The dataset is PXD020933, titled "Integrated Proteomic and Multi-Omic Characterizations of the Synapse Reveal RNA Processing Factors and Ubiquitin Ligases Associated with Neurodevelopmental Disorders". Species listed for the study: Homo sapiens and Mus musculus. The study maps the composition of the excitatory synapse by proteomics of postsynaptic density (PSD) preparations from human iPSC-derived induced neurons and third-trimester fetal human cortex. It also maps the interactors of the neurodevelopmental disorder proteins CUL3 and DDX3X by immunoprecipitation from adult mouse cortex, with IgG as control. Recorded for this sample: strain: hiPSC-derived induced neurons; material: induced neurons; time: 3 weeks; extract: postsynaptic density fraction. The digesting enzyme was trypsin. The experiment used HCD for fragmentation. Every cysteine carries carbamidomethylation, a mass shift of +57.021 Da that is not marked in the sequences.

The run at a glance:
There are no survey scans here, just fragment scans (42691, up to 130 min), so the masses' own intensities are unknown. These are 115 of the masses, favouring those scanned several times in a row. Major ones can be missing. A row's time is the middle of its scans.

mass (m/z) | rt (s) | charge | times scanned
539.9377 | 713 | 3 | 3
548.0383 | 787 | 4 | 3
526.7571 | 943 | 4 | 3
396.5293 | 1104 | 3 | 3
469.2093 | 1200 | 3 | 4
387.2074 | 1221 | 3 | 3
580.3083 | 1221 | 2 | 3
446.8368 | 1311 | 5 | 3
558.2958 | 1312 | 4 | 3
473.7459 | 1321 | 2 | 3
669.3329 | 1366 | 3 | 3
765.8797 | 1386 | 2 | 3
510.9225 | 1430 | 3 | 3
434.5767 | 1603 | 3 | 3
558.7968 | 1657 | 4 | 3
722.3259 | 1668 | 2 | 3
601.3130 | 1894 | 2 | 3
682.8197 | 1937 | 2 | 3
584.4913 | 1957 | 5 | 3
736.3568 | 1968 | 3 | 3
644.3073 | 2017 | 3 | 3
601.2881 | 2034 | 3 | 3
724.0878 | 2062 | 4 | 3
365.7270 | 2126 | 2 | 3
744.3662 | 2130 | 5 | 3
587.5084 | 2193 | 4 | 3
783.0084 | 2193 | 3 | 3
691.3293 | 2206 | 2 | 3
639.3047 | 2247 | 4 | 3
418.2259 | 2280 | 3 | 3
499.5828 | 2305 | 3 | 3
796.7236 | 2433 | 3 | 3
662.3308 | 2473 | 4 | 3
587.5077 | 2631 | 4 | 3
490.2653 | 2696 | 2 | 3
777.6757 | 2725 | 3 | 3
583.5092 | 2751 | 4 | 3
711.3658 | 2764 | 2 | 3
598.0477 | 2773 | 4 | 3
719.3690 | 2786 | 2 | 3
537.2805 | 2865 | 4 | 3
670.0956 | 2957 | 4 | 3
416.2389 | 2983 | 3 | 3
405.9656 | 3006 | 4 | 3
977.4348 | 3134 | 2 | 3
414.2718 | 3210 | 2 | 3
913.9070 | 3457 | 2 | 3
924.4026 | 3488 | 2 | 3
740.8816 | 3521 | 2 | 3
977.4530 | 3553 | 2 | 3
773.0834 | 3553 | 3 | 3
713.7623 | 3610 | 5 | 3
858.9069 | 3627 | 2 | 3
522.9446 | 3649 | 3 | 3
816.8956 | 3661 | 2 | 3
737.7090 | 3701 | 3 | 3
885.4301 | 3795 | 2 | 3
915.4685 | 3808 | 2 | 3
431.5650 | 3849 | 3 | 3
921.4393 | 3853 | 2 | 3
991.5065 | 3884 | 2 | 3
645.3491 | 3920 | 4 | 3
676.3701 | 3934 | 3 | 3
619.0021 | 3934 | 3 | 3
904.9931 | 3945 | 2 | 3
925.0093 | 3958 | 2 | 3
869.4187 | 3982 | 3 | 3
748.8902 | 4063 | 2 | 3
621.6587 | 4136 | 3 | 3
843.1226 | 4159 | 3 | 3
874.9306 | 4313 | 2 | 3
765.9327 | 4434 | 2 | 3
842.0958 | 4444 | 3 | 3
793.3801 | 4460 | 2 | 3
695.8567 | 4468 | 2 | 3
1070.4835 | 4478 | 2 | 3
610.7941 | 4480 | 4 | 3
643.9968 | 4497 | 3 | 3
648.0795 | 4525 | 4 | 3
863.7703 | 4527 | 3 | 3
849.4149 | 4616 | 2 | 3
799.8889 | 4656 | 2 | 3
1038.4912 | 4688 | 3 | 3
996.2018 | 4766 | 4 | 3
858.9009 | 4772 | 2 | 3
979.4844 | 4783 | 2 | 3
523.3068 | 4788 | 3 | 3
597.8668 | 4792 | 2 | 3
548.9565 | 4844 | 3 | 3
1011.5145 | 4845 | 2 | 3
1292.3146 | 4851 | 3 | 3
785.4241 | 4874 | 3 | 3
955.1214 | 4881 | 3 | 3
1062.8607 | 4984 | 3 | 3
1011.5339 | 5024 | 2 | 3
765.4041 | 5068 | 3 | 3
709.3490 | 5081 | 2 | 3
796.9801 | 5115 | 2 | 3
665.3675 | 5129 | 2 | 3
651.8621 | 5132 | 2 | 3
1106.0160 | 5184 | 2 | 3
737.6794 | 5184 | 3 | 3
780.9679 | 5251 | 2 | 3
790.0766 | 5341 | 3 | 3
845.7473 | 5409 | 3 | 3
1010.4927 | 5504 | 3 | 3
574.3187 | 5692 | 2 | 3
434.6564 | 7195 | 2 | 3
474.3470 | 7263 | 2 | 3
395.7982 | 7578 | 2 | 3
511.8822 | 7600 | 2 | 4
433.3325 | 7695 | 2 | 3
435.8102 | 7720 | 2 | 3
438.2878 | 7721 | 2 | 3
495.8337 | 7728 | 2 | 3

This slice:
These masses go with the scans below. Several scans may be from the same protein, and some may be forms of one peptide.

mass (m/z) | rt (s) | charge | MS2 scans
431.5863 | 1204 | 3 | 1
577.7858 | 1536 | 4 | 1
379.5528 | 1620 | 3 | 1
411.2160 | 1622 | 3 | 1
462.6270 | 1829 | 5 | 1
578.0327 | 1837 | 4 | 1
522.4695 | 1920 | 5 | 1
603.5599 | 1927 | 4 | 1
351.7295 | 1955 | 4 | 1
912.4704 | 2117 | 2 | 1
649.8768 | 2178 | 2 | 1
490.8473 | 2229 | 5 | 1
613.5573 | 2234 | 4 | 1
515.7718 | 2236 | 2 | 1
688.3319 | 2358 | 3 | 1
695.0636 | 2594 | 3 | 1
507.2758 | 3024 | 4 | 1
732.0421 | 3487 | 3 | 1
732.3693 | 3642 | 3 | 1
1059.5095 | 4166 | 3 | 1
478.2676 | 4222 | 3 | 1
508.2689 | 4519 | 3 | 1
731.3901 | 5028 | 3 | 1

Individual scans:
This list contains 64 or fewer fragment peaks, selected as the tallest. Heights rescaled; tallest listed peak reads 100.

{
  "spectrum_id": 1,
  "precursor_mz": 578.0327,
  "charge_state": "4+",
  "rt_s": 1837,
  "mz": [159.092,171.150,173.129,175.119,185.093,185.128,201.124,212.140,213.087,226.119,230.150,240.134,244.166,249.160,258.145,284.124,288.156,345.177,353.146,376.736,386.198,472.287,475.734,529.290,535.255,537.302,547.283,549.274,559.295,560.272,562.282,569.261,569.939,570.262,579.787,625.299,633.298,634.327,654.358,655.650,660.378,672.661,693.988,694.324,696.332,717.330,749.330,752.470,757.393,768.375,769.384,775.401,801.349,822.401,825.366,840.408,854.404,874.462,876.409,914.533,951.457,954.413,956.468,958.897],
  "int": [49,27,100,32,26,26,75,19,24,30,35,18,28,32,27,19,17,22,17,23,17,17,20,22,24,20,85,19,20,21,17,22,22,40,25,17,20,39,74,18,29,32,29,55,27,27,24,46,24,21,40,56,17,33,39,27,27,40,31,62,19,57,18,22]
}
Leading candidate: TKN[Deamidated]GLSPLHM[Oxidation]AAQGDHVECVK [35%]
Assignments:
535.255 → y4
634.327 → y5
386.198 → y6++
749.330 → y13++
854.404 → y15++
569.939 → y15+++
655.650 → y18+++
693.988 → y19+++
230.150 → b2
345.177 → b3
258.145 → b5++
717.330 → y13-CH4SO++
822.401 → y15-CH4SO++
212.140 → b2-H2O
694.324 → y19+++ M+1

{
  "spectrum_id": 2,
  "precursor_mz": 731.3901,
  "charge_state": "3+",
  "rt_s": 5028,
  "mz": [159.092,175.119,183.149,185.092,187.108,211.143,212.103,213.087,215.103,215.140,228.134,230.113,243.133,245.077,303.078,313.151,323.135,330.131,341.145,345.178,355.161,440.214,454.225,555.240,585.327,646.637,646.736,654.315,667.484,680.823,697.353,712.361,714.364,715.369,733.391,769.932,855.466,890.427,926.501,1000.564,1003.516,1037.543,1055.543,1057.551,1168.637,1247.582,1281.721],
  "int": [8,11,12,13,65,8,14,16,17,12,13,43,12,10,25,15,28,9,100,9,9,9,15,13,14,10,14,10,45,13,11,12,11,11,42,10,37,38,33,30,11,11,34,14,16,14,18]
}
Leading candidate: [Delta:H(2)C(2)]-EGQVDVASVLLEAGAAHSLATK [40%]
Assignments:
855.466 → y9
926.501 → y10
1055.543 → y11
1168.637 → y12
1281.721 → y13
769.932 → y16++
213.087 → b2
341.145 → b3
440.214 → b4
555.240 → b5
654.315 → b6
1037.543 → y11-H2O
323.135 → b3-H2O
185.092 → a2
313.151 → a3

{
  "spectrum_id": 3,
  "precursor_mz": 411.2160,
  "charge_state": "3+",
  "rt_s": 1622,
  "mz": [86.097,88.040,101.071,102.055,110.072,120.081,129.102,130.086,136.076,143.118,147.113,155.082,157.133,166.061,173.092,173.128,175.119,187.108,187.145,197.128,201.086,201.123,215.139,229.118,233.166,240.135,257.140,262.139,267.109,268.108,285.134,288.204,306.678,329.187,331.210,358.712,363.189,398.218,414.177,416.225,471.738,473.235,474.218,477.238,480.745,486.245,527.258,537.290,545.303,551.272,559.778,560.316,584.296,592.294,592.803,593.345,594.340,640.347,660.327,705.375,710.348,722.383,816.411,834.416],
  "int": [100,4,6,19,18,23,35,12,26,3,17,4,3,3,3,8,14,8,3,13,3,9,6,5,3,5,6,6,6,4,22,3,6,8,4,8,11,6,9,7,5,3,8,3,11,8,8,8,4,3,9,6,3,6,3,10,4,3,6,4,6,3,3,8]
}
Leading candidate: IFHELTQTDK [99%]
Assignments:
147.113 → y1
262.139 → y2
363.189 → y3
592.294 → y5
705.375 → y6
834.416 → y7
486.245 → y8++
559.778 → y9++
398.218 → b3
527.258 → b4
640.347 → b5
129.102 → y1-H2O
130.086 → y1-NH3
173.092 → y3-H2O++
473.235 → y4-H2O
474.218 → y4-NH3
816.411 → y7-H2O
551.272 → y9-NH3++
477.238 → b8-NH3++
233.166 → a2
187.145 → internal-LT-CO
197.128 → internal-LT-H2O
215.139 → internal-LT
257.140 → internal-FH-CO
267.109 → internal-HE
285.134 → internal-FH
414.177 → internal-FHE
86.097 → L/I immonium
88.040 → D immonium
101.071 → Q immonium
102.055 → E immonium
110.072 → H immonium
120.081 → F immonium

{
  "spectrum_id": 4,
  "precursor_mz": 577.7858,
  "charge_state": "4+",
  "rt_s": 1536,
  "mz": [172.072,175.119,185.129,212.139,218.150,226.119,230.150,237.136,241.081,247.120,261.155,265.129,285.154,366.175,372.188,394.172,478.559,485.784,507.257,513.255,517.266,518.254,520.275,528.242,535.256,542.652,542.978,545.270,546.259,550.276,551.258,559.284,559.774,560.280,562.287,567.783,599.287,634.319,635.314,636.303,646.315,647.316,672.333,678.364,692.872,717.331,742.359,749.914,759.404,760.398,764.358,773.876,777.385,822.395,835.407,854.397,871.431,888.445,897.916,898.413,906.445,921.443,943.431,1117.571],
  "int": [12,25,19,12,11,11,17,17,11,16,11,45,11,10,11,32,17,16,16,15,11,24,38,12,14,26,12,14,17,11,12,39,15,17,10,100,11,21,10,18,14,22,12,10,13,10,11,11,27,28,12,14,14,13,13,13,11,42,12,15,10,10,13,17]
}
Leading candidate: TKNGLSPLHM[Oxidation]AAQGDHVECVK [90%]
Assignments:
535.256 → y4
634.319 → y5
943.431 → y8
854.397 → y15++
897.916 → y16++
230.150 → b2
513.255 → b15+++
822.395 → y15-CH4SO++
212.139 → b2-H2O
898.413 → y16++ M+1

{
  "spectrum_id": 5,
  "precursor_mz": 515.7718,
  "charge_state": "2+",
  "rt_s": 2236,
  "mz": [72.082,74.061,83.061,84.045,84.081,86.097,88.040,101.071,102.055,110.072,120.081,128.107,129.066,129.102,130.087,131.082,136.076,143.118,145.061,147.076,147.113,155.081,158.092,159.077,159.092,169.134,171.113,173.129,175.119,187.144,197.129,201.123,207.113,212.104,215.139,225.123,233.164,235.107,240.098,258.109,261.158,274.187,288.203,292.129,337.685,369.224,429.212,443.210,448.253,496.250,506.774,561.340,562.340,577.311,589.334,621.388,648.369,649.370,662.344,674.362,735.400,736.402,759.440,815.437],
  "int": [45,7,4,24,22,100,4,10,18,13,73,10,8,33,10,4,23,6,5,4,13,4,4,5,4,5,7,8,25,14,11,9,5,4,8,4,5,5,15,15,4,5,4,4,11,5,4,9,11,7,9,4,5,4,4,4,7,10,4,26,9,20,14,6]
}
Leading candidate: EQVPGFTPR [95%]
Assignments:
175.119 → y1
577.311 → y5
674.362 → y6
337.685 → y6++
258.109 → b2
158.092 → y1-NH3
240.098 → b2-H2O
102.055 → a1
72.082 → V immonium
74.061 → T immonium
84.045 → E-H2O immonium
101.071 → Q immonium
120.081 → F immonium

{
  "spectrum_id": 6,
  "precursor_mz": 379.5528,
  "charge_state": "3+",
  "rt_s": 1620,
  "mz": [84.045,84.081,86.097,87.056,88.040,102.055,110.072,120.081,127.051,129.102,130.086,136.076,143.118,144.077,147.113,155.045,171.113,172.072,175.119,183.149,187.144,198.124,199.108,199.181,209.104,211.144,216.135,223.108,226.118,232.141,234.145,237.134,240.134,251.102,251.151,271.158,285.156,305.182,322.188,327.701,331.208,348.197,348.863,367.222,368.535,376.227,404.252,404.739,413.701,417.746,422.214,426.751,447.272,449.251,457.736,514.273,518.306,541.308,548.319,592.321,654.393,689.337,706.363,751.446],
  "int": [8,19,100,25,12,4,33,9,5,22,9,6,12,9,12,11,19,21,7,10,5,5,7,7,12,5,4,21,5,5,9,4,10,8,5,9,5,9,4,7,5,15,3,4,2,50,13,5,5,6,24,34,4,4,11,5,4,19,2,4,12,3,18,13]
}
Leading candidate: NGITPLHVASK [99%]
Assignments:
147.113 → y1
234.145 → y2
305.182 → y3
404.252 → y4
541.308 → y5
271.158 → y5++
654.393 → y6
327.701 → y6++
751.446 → y7
376.227 → y7++
426.751 → y8++
172.072 → b2
285.156 → b3
129.102 → y1-H2O
130.086 → y1-NH3
216.135 → y2-H2O
367.222 → y7-H2O++
417.746 → y8-H2O++
155.045 → b2-NH3
87.056 → a1
144.077 → a2
143.118 → internal-GI-CO
171.113 → internal-GI
183.149 → internal-PL-CO
199.108 → internal-TP
211.144 → internal-PL
237.134 → internal-HV
251.151 → internal-LH
447.272 → internal-PLHV
449.251 → internal-TPLH
518.306 → internal-PLHVA
84.081 → K-NH3 immonium
86.097 → L/I immonium
110.072 → H immonium

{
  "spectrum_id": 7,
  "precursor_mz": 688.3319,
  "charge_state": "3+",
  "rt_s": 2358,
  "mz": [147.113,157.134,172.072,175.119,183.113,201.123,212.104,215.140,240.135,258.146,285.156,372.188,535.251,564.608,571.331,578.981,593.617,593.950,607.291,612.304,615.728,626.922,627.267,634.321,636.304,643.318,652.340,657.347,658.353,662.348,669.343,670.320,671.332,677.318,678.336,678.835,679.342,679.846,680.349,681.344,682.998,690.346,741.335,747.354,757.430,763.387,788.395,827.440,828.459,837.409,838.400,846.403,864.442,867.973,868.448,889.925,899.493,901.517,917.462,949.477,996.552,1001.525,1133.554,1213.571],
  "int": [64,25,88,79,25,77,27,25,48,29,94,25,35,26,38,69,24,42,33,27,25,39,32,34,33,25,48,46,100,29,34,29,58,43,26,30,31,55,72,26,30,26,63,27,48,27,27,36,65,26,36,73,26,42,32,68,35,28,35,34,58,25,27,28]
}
Leading candidate: NGLSPLHMAAQGDHVECVK [90%]
Assignments:
147.113 → y1
535.251 → y4
634.321 → y5
1213.571 → y11
607.291 → y11++
741.335 → y13++
846.403 → y15++
889.925 → y16++
593.617 → y16+++
172.072 → b2
285.156 → b3
372.188 → b4
240.135 → internal-GLS-H2O
258.146 → internal-GLS
593.950 → y16+++ M+1

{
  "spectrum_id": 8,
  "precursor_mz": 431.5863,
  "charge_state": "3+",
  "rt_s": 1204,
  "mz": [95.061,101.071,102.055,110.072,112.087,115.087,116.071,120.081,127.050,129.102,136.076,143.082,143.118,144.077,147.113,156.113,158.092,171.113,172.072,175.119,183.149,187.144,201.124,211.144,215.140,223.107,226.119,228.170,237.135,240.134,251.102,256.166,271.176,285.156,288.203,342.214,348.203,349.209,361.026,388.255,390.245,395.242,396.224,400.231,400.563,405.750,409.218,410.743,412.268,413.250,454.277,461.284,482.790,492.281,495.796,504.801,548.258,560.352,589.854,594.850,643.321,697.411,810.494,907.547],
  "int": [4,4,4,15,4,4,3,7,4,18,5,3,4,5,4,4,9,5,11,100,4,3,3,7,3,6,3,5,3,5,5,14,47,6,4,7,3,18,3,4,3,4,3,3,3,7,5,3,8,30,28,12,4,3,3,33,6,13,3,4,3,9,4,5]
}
Relative to scan 6, this peptide measures about 156.10 Da heavier. Shared peaks include that scan's b2 and b3. Moved by the same mass, divided by the ion's charge: scan 6's y2 to 390.245 (y3 here), y3 to 461.284 (y4 here), y4 to 560.352 (y5 here), y5 to 697.411 (y6 here), y5++ to 349.209 (y6++ here).
Leading candidate: NGITPLHVASKR [99%]
Assignments:
175.119 → y1
390.245 → y3
461.284 → y4
560.352 → y5
697.411 → y6
349.209 → y6++
810.494 → y7
405.750 → y7++
907.547 → y8
454.277 → y8++
504.801 → y9++
589.854 → y11++
172.072 → b2
285.156 → b3
158.092 → y1-NH3
495.796 → y9-H2O++
144.077 → a2
143.118 → internal-GI-CO
171.113 → internal-GI
183.149 → internal-PL-CO
187.144 → internal-IT-CO
211.144 → internal-PL
215.140 → internal-IT
237.135 → internal-HV
348.203 → internal-PLH
110.072 → H immonium
112.087 → R-NH3 immonium

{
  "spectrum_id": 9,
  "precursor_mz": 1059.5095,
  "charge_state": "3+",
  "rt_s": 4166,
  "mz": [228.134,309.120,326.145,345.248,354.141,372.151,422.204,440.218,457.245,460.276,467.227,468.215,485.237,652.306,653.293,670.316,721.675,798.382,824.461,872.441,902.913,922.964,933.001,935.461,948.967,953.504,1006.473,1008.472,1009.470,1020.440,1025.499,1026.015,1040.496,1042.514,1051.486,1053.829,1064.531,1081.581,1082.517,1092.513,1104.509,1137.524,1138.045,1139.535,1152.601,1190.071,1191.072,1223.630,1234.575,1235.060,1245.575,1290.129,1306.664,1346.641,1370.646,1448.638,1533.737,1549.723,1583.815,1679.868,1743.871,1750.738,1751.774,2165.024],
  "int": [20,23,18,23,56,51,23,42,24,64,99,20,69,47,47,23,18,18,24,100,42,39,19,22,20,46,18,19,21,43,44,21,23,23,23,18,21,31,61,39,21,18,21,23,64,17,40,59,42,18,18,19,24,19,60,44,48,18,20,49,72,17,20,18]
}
Leading candidate: EGANINAQSQN[Deamidated]GFTPLYM[Oxidation]AAQENHIDVVK [60%]
Assignments:
345.248 → y3
460.276 → y4
824.461 → y7
953.504 → y8
1152.601 → y10
1223.630 → y11
1533.737 → y13
1743.871 → y15
872.441 → y15++
922.964 → y16++
1082.517 → y19++
1190.071 → y21++
1346.641 → y24++
372.151 → b4
485.237 → b5
670.316 → b7
798.382 → b8
1064.531 → y9-NH3
1679.868 → y15-CH4SO
1138.045 → y20-NH3++
1245.575 → y22-NH3++
354.141 → b4-H2O
467.227 → b5-H2O
468.215 → b5-NH3
652.306 → b7-H2O
653.293 → b7-NH3
1053.829 → precursor-NH3+++
228.134 → internal-NI

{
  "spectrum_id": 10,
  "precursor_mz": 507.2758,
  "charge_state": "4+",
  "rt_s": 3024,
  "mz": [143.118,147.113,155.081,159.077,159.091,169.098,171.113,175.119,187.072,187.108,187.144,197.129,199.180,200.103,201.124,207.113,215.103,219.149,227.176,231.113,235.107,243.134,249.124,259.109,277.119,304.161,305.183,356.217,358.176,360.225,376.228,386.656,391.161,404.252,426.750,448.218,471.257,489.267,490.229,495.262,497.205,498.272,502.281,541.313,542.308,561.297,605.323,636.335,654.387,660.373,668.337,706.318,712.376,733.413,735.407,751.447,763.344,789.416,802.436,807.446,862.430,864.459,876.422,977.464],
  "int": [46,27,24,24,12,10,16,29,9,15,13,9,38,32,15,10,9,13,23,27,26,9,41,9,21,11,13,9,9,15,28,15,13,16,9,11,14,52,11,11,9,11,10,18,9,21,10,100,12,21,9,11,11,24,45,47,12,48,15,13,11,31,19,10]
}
Compared with scan 6, this peptide measures about 889.44 Da heavier. Recurring here: that scan's y1, y3, y4, y5, y6, y7, y7++ and y8++.
Leading candidate: GAAVDFTARN[Deamidated]GITPLHVASK [90%]
Assignments:
147.113 → y1
305.183 → y3
404.252 → y4
541.313 → y5
654.387 → y6
751.447 → y7
376.228 → y7++
426.750 → y8++
733.413 → y14++
489.267 → y14+++
864.459 → y16++
200.103 → b3

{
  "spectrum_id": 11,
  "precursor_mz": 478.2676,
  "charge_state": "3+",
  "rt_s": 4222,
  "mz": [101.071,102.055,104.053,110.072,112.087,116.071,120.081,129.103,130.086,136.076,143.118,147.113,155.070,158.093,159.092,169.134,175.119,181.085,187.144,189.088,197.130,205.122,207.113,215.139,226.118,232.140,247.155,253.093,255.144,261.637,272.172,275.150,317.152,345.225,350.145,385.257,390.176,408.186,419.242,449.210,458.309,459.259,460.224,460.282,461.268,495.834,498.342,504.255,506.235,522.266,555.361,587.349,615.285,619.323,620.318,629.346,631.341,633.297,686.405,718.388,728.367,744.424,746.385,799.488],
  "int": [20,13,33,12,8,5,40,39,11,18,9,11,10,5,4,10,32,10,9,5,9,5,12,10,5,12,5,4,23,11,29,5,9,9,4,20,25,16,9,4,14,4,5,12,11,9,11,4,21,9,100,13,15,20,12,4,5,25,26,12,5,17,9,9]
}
Leading candidate: [Delta:H(2)C(2)]-EGHVGLVQELLGR [85%]
Assignments:
175.119 → y1
232.140 → y2
345.225 → y3
458.309 → y4
587.349 → y5
350.145 → b3
449.210 → b4
506.235 → b5
619.323 → b6
718.388 → b7
158.093 → y1-NH3
101.071 → Q immonium
102.055 → E immonium
110.072 → H immonium
112.087 → R-NH3 immonium

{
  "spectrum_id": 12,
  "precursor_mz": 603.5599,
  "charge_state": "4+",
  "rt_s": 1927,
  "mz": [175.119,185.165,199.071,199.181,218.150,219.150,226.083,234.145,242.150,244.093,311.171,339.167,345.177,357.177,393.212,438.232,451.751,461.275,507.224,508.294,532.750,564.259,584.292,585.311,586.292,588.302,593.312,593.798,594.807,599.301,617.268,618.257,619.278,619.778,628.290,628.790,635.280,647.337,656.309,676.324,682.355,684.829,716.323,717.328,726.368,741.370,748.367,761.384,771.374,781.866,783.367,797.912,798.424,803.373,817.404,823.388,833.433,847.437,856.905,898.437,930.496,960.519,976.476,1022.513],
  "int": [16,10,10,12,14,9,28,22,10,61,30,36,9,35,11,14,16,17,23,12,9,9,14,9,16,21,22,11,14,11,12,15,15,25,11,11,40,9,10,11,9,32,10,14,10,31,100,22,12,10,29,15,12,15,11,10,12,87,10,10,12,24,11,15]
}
Leading candidate: KDDTKSAALLLQNDHNADVQSK [99%]
Assignments:
234.145 → y2
461.275 → y4
647.337 → y6
761.384 → y7
898.437 → y8
564.259 → y10++
628.290 → y11++
684.829 → y12++
741.370 → y13++
797.912 → y14++
833.433 → y15++
588.302 → b5
817.404 → b8
930.496 → b9
345.177 → y3-NH3
619.278 → y11-H2O++
619.778 → y11-NH3++
676.324 → y12-NH3++
599.301 → precursor-NH3++++
628.790 → y11++ M+1

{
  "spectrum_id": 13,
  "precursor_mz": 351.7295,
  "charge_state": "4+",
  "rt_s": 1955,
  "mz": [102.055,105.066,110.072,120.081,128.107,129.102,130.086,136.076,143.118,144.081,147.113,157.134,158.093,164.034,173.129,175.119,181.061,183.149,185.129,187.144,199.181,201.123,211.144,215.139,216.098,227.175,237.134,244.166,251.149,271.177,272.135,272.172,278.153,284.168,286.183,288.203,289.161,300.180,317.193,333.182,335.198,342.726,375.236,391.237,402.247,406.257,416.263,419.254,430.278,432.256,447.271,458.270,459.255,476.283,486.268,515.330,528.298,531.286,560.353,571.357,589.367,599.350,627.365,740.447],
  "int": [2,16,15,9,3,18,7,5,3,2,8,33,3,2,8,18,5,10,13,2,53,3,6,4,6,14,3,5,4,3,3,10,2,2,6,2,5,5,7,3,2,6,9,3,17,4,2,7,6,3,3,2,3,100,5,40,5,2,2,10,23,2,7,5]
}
Leading candidate: GKVRLPALHIAAR via the M+2 peak [50%]
Assignments:
175.119 → y1
317.193 → y3
430.278 → y4
406.257 → y11+++
158.093 → y1-NH3
110.072 → H immonium

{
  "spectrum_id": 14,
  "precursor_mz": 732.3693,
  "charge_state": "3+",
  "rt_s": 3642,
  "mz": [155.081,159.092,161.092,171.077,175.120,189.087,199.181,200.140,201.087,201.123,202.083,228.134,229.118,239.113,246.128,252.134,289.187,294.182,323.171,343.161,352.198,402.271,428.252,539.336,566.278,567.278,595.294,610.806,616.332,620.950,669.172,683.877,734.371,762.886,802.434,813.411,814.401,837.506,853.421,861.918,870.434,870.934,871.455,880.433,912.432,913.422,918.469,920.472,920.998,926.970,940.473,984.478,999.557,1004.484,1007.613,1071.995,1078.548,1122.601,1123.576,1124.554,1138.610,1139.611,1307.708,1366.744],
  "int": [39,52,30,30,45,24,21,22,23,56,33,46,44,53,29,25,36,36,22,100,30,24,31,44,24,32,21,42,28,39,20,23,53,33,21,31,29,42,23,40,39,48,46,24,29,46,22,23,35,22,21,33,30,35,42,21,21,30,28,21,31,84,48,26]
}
Leading candidate: GGIDINTCNQN[Deamidated]GLNALHLAAK [80%]; GGIDINTCN[Deamidated]QNGLNALHLAAK [15%]
Same sequence; the site is what is uncertain.
Assignments under the best match:
289.187 → y3
402.271 → y4
539.336 → y5
837.506 → y8
1007.613 → y10
762.886 → y14++
813.411 → y15++
870.434 → y16++
926.970 → y17++
984.478 → y18++
228.134 → b3
343.161 → b4
201.123 → y2-NH3
861.918 → y16-NH3++
918.469 → y17-NH3++
200.140 → a3
870.934 → y16++ M+1

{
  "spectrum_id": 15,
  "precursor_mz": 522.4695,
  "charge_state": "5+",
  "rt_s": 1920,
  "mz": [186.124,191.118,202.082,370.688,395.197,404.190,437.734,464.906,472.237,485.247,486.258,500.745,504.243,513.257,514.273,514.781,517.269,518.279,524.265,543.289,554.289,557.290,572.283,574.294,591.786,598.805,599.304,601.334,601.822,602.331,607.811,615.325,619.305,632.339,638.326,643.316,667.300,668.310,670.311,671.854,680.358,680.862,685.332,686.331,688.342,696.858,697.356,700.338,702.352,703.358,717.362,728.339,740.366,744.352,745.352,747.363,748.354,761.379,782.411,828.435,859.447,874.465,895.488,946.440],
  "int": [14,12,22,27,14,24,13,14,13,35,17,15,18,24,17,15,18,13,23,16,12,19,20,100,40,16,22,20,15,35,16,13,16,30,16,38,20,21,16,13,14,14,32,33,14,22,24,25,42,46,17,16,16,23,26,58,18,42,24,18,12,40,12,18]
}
Leading candidate: RAAADSAGKN[Deamidated]GLTPLHVAAHYDNQK via the M+2 peak [90%]
Assignments:
504.243 → y4
667.300 → y5
946.440 → y8
591.786 → y10++
696.858 → y12++
464.906 → y12+++
485.247 → b5
572.283 → b6
643.316 → b7
700.338 → b8
828.435 → b9
472.237 → b10++
500.745 → b11++
557.290 → b12++
607.811 → b13++
688.342 → y12-NH3++
598.805 → b13-H2O++
615.325 → a7
599.304 → b13-H2O++ M+1
697.356 → y12++ M+1

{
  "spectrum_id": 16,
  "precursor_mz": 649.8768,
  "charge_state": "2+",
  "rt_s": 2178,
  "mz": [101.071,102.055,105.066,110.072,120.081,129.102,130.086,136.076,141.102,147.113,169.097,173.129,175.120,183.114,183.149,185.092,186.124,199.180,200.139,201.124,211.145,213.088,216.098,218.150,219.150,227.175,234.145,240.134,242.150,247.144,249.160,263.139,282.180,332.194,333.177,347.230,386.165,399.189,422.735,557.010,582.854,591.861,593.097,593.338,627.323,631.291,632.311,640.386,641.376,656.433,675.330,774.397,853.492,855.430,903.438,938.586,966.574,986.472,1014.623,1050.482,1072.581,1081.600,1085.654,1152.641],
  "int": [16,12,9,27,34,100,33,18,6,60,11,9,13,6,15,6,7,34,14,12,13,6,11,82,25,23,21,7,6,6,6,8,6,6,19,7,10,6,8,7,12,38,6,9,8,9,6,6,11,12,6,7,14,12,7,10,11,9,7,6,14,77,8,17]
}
Leading candidate: LLLDRGGQIDAK [99%]
Assignments:
147.113 → y1
218.150 → y2
333.177 → y3
422.735 → y8++
1072.581 → y10
593.338 → y11++
227.175 → b2
853.492 → b8
966.574 → b9
1081.600 → b10
1152.641 → b11
129.102 → y1-H2O
130.086 → y1-NH3
200.139 → y2-H2O
201.124 → y2-NH3
199.180 → a2
101.071 → Q immonium
Another precursor seems to contribute: LPATEKPVLLSK (2+), giving b2 211.145, y2 234.145, b3 282.180, y3 347.230, y6 656.433, y9 1014.623, y10 1085.654

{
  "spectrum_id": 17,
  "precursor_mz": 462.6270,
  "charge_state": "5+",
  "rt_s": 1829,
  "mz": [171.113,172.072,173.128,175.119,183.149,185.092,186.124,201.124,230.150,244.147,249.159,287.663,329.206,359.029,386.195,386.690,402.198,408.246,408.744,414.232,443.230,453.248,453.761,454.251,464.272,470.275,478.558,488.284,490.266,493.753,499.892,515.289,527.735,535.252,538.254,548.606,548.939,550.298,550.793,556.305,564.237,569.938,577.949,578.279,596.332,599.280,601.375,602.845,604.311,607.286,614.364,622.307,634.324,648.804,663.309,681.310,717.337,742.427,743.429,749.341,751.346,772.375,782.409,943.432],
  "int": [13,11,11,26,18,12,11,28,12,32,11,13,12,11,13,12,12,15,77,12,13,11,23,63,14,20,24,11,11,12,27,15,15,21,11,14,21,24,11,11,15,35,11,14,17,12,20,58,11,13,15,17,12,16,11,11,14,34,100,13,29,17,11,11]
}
Compared with scan 4, this peptide measures about 0.98 Da heavier. Recurring here: scan 4's b2, y4, y5 and y8.
Leading candidate: TKN[Deamidated]GLSPLHM[Oxidation]AAQGDHVECVK [55%]
Assignments:
535.252 → y4
634.324 → y5
386.195 → y6++
943.432 → y8
607.286 → y11++
749.341 → y13++
499.892 → y13+++
569.938 → y15+++
230.150 → b2
402.198 → b4
515.289 → b5
527.735 → y9-NH3++
717.337 → y13-CH4SO++

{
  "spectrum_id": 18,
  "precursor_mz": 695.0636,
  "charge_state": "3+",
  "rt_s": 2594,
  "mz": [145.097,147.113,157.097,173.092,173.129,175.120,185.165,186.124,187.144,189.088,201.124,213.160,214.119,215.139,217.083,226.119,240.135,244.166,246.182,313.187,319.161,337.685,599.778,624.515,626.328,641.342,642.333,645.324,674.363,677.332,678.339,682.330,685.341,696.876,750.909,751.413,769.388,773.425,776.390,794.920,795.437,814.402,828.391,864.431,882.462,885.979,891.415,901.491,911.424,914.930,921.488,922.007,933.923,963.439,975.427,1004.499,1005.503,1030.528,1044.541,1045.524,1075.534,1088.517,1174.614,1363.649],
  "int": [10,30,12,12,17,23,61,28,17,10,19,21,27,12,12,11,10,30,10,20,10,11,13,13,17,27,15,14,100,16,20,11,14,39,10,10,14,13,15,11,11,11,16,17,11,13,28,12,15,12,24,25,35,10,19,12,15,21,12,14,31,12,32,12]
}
Against scan 5, the neutral mass is about 1052.64 Da heavier. Shared peaks include scan 5's y1, y6 and y6++.
Leading candidate: LKNQVTQLKEQVPGFTPR [90%]
Assignments:
175.120 → y1
674.363 → y6
337.685 → y6++
773.425 → y7
901.491 → y8
1030.528 → y9
750.909 → y13++
921.488 → y16++
795.437 → b7-NH3
751.413 → y13++ M+1

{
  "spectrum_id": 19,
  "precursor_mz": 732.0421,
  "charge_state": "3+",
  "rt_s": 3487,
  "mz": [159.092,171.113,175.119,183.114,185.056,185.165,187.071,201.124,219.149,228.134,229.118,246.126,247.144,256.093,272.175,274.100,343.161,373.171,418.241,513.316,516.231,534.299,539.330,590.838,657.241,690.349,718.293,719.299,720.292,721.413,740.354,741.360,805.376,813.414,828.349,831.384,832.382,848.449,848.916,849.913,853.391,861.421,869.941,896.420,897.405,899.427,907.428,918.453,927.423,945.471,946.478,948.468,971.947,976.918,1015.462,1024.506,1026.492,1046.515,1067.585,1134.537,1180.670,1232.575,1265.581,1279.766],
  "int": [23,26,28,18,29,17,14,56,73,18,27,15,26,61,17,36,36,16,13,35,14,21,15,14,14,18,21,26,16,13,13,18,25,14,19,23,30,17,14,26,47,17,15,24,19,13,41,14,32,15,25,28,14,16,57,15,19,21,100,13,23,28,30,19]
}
Leading candidate: GGIDINTCNQNGLNALHLAAK [90%]
Assignments:
539.330 → y5
869.941 → y16++
228.134 → b3
343.161 → b4
1024.506 → b20++
201.124 → y2-NH3
861.421 → y16-NH3++

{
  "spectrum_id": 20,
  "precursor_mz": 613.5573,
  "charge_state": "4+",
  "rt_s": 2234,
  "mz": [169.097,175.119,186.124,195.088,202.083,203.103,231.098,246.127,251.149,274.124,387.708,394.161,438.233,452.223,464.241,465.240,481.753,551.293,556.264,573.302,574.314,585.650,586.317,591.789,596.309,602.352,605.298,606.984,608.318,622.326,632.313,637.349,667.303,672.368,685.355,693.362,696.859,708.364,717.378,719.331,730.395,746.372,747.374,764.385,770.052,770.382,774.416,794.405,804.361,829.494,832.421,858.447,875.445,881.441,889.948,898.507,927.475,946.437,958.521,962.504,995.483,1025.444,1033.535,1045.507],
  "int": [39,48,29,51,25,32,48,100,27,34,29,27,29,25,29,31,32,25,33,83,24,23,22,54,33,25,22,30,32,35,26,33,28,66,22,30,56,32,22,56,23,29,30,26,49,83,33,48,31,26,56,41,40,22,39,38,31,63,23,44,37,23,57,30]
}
Leading candidate: AAADSAGKN[Deamidated]GLTPLHVAAHYDNQK via the M+1 peak [90%]
Assignments:
667.303 → y5
804.361 → y6
946.437 → y8
1045.507 → y9
591.789 → y10++
696.859 → y12++
747.374 → y13++
832.421 → y15++
889.948 → y16++
746.372 → y21+++
770.052 → y22+++
881.441 → y16-NH3++
186.124 → a3
770.382 → y22+++ M+1

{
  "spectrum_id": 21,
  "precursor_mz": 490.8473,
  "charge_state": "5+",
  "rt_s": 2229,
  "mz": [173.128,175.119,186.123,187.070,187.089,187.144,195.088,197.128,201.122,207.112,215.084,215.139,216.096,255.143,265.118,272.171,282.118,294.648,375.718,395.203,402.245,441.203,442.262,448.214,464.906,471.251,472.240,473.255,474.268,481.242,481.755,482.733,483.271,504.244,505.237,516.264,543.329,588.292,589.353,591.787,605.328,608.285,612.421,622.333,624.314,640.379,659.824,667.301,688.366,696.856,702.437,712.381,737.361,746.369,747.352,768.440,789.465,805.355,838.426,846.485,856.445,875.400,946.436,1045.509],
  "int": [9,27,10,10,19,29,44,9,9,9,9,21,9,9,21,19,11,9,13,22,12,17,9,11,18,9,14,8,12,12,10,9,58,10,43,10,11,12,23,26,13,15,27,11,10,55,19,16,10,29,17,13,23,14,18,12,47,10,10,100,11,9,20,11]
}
Leading candidate: AAADSAGKN[Deamidated]GLTPLHVAAHYDNQK [70%]
Assignments:
504.244 → y4
667.301 → y5
875.400 → y7
946.436 → y8
1045.509 → y9
591.787 → y10++
696.856 → y12++
464.906 → y12+++
746.369 → y21+++
186.123 → a3

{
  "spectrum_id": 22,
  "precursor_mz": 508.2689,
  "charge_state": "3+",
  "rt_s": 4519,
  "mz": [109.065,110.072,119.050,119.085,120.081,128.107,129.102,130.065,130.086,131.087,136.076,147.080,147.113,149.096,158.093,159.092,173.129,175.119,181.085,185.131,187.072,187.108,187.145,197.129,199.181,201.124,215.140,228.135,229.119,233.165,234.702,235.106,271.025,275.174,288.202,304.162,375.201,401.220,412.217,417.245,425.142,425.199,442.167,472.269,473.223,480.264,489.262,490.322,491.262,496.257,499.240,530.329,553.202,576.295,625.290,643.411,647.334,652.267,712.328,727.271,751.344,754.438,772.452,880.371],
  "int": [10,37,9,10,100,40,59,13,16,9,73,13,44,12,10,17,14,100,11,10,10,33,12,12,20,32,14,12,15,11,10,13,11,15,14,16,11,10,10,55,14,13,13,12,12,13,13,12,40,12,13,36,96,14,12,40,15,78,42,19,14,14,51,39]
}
Leading candidate: [Formyl]-SGHDQVVELLLER [50%]; S[Formyl]GHDQVVELLLER [30%]
Same sequence; the site is what is uncertain.
Assignments under the best match:
175.119 → y1
304.162 → y2
417.245 → y3
530.329 → y4
643.411 → y5
772.452 → y6
425.142 → b4
553.202 → b5
652.267 → b6
751.344 → b7
880.371 → b8
158.093 → y1-NH3
754.438 → y6-H2O
110.072 → H immonium

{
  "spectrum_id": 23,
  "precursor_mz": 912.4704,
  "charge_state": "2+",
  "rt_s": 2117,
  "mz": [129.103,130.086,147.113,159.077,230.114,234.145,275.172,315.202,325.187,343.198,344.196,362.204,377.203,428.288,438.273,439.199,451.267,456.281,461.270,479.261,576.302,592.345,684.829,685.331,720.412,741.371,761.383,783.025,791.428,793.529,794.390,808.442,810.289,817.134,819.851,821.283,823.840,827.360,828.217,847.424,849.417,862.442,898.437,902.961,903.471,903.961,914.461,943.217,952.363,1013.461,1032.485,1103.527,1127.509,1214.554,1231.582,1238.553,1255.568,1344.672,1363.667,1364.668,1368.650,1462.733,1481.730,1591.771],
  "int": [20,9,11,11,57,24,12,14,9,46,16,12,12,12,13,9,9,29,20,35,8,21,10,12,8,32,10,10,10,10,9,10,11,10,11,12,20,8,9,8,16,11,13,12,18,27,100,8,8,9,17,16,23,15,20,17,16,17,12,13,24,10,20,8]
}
Compared with scan 12, the neutral mass is about 587.28 Da lighter. Shared peaks include scan 12's y2, y4, y7, y8, y12++ and y13++. Moved by the same mass: that scan's b8 to 230.114 (b3 here).
Leading candidate: SAALLLQNDHNADVQSK [99%]
Assignments:
147.113 → y1
234.145 → y2
362.204 → y3
461.270 → y4
576.302 → y5
761.383 → y7
898.437 → y8
1013.461 → y9
1127.509 → y10
1255.568 → y11
1368.650 → y12
684.829 → y12++
1481.730 → y13
741.371 → y13++
159.077 → b2
230.114 → b3
343.198 → b4
456.281 → b5
1363.667 → b13
1462.733 → b14
129.103 → y1-H2O
130.086 → y1-NH3
344.196 → y3-H2O
325.187 → b4-H2O
438.273 → b5-H2O
315.202 → a4
428.288 → a5
903.961 → precursor-NH3++
685.331 → y12++ M+1
1364.668 → b13 M+1

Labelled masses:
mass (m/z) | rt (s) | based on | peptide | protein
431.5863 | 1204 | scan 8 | NGITPLHVASKR | ANK2
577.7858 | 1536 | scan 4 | TKNGLSPLHM[Oxidation]AAQGDHVECVK | ANK2
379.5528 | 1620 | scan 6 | NGITPLHVASK | ANK2
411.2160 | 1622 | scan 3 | IFHELTQTDK | MTHFD1
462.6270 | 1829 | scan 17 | TKN[Deamidated]GLSPLHM[Oxidation]AAQGDHVECVK (uncertain) | ANK2, if the peptide is right
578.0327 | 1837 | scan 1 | TKN[Deamidated]GLSPLHM[Oxidation]AAQGDHVECVK (only a guess) | ANK2, if the peptide is right
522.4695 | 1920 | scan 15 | RAAADSAGKN[Deamidated]GLTPLHVAAHYDNQK via the M+2 peak | ANK2
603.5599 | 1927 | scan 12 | KDDTKSAALLLQNDHNADVQSK | ANK2
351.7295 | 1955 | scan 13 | GKVRLPALHIAAR via the M+2 peak (only a guess) | ANK2 (or a close relative), if the peptide is right
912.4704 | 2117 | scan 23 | SAALLLQNDHNADVQSK | ANK2
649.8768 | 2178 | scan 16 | LLLDRGGQIDAK | ANK2
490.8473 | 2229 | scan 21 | AAADSAGKN[Deamidated]GLTPLHVAAHYDNQK (uncertain) | ANK2, if the peptide is right
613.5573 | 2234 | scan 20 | AAADSAGKN[Deamidated]GLTPLHVAAHYDNQK via the M+1 peak | ANK2
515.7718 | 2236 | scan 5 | EQVPGFTPR | MTHFD1
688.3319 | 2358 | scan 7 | NGLSPLHMAAQGDHVECVK | ANK2
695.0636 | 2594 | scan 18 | LKNQVTQLKEQVPGFTPR | MTHFD1
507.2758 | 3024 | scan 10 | GAAVDFTARN[Deamidated]GITPLHVASK | ANK2
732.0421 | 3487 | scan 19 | GGIDINTCNQNGLNALHLAAK | ANK2
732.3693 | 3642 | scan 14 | GGIDINTCNQN[Deamidated]GLNALHLAAK (site uncertain) | ANK2
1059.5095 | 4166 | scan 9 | EGANINAQSQN[Deamidated]GFTPLYM[Oxidation]AAQENHIDVVK (uncertain) | ANK2, if the peptide is right
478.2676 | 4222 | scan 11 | [Delta:H(2)C(2)]-EGHVGLVQELLGR | ANK2
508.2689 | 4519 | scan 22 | [Formyl]-SGHDQVVELLLER (uncertain) | ANK2, if the peptide is right
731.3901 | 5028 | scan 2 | [Delta:H(2)C(2)]-EGQVDVASVLLEAGAAHSLATK (only a guess) | ANK2, if the peptide is right

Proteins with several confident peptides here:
- Scans 3, 5 and 18: 3 peptides of C-1-tetrahydrofolate synthase, cytoplasmic (MTHFD1, P11586). These scans cover residues 20-37 and 464-473 of its 935 residues.
- Scans 4, 6, 7, 8, 10, 11, 12, 14, 15, 16, 19, 20 and 23: 12 peptides of Ankyrin-2 (ANK2, Q01484). These scans cover residues 53-86, 202-223, 256-276, 284-295, 329-349 and 586-610 of its 3957 residues. Scans 1, 2, 9, 13, 17, 21 and 22 may belong here too.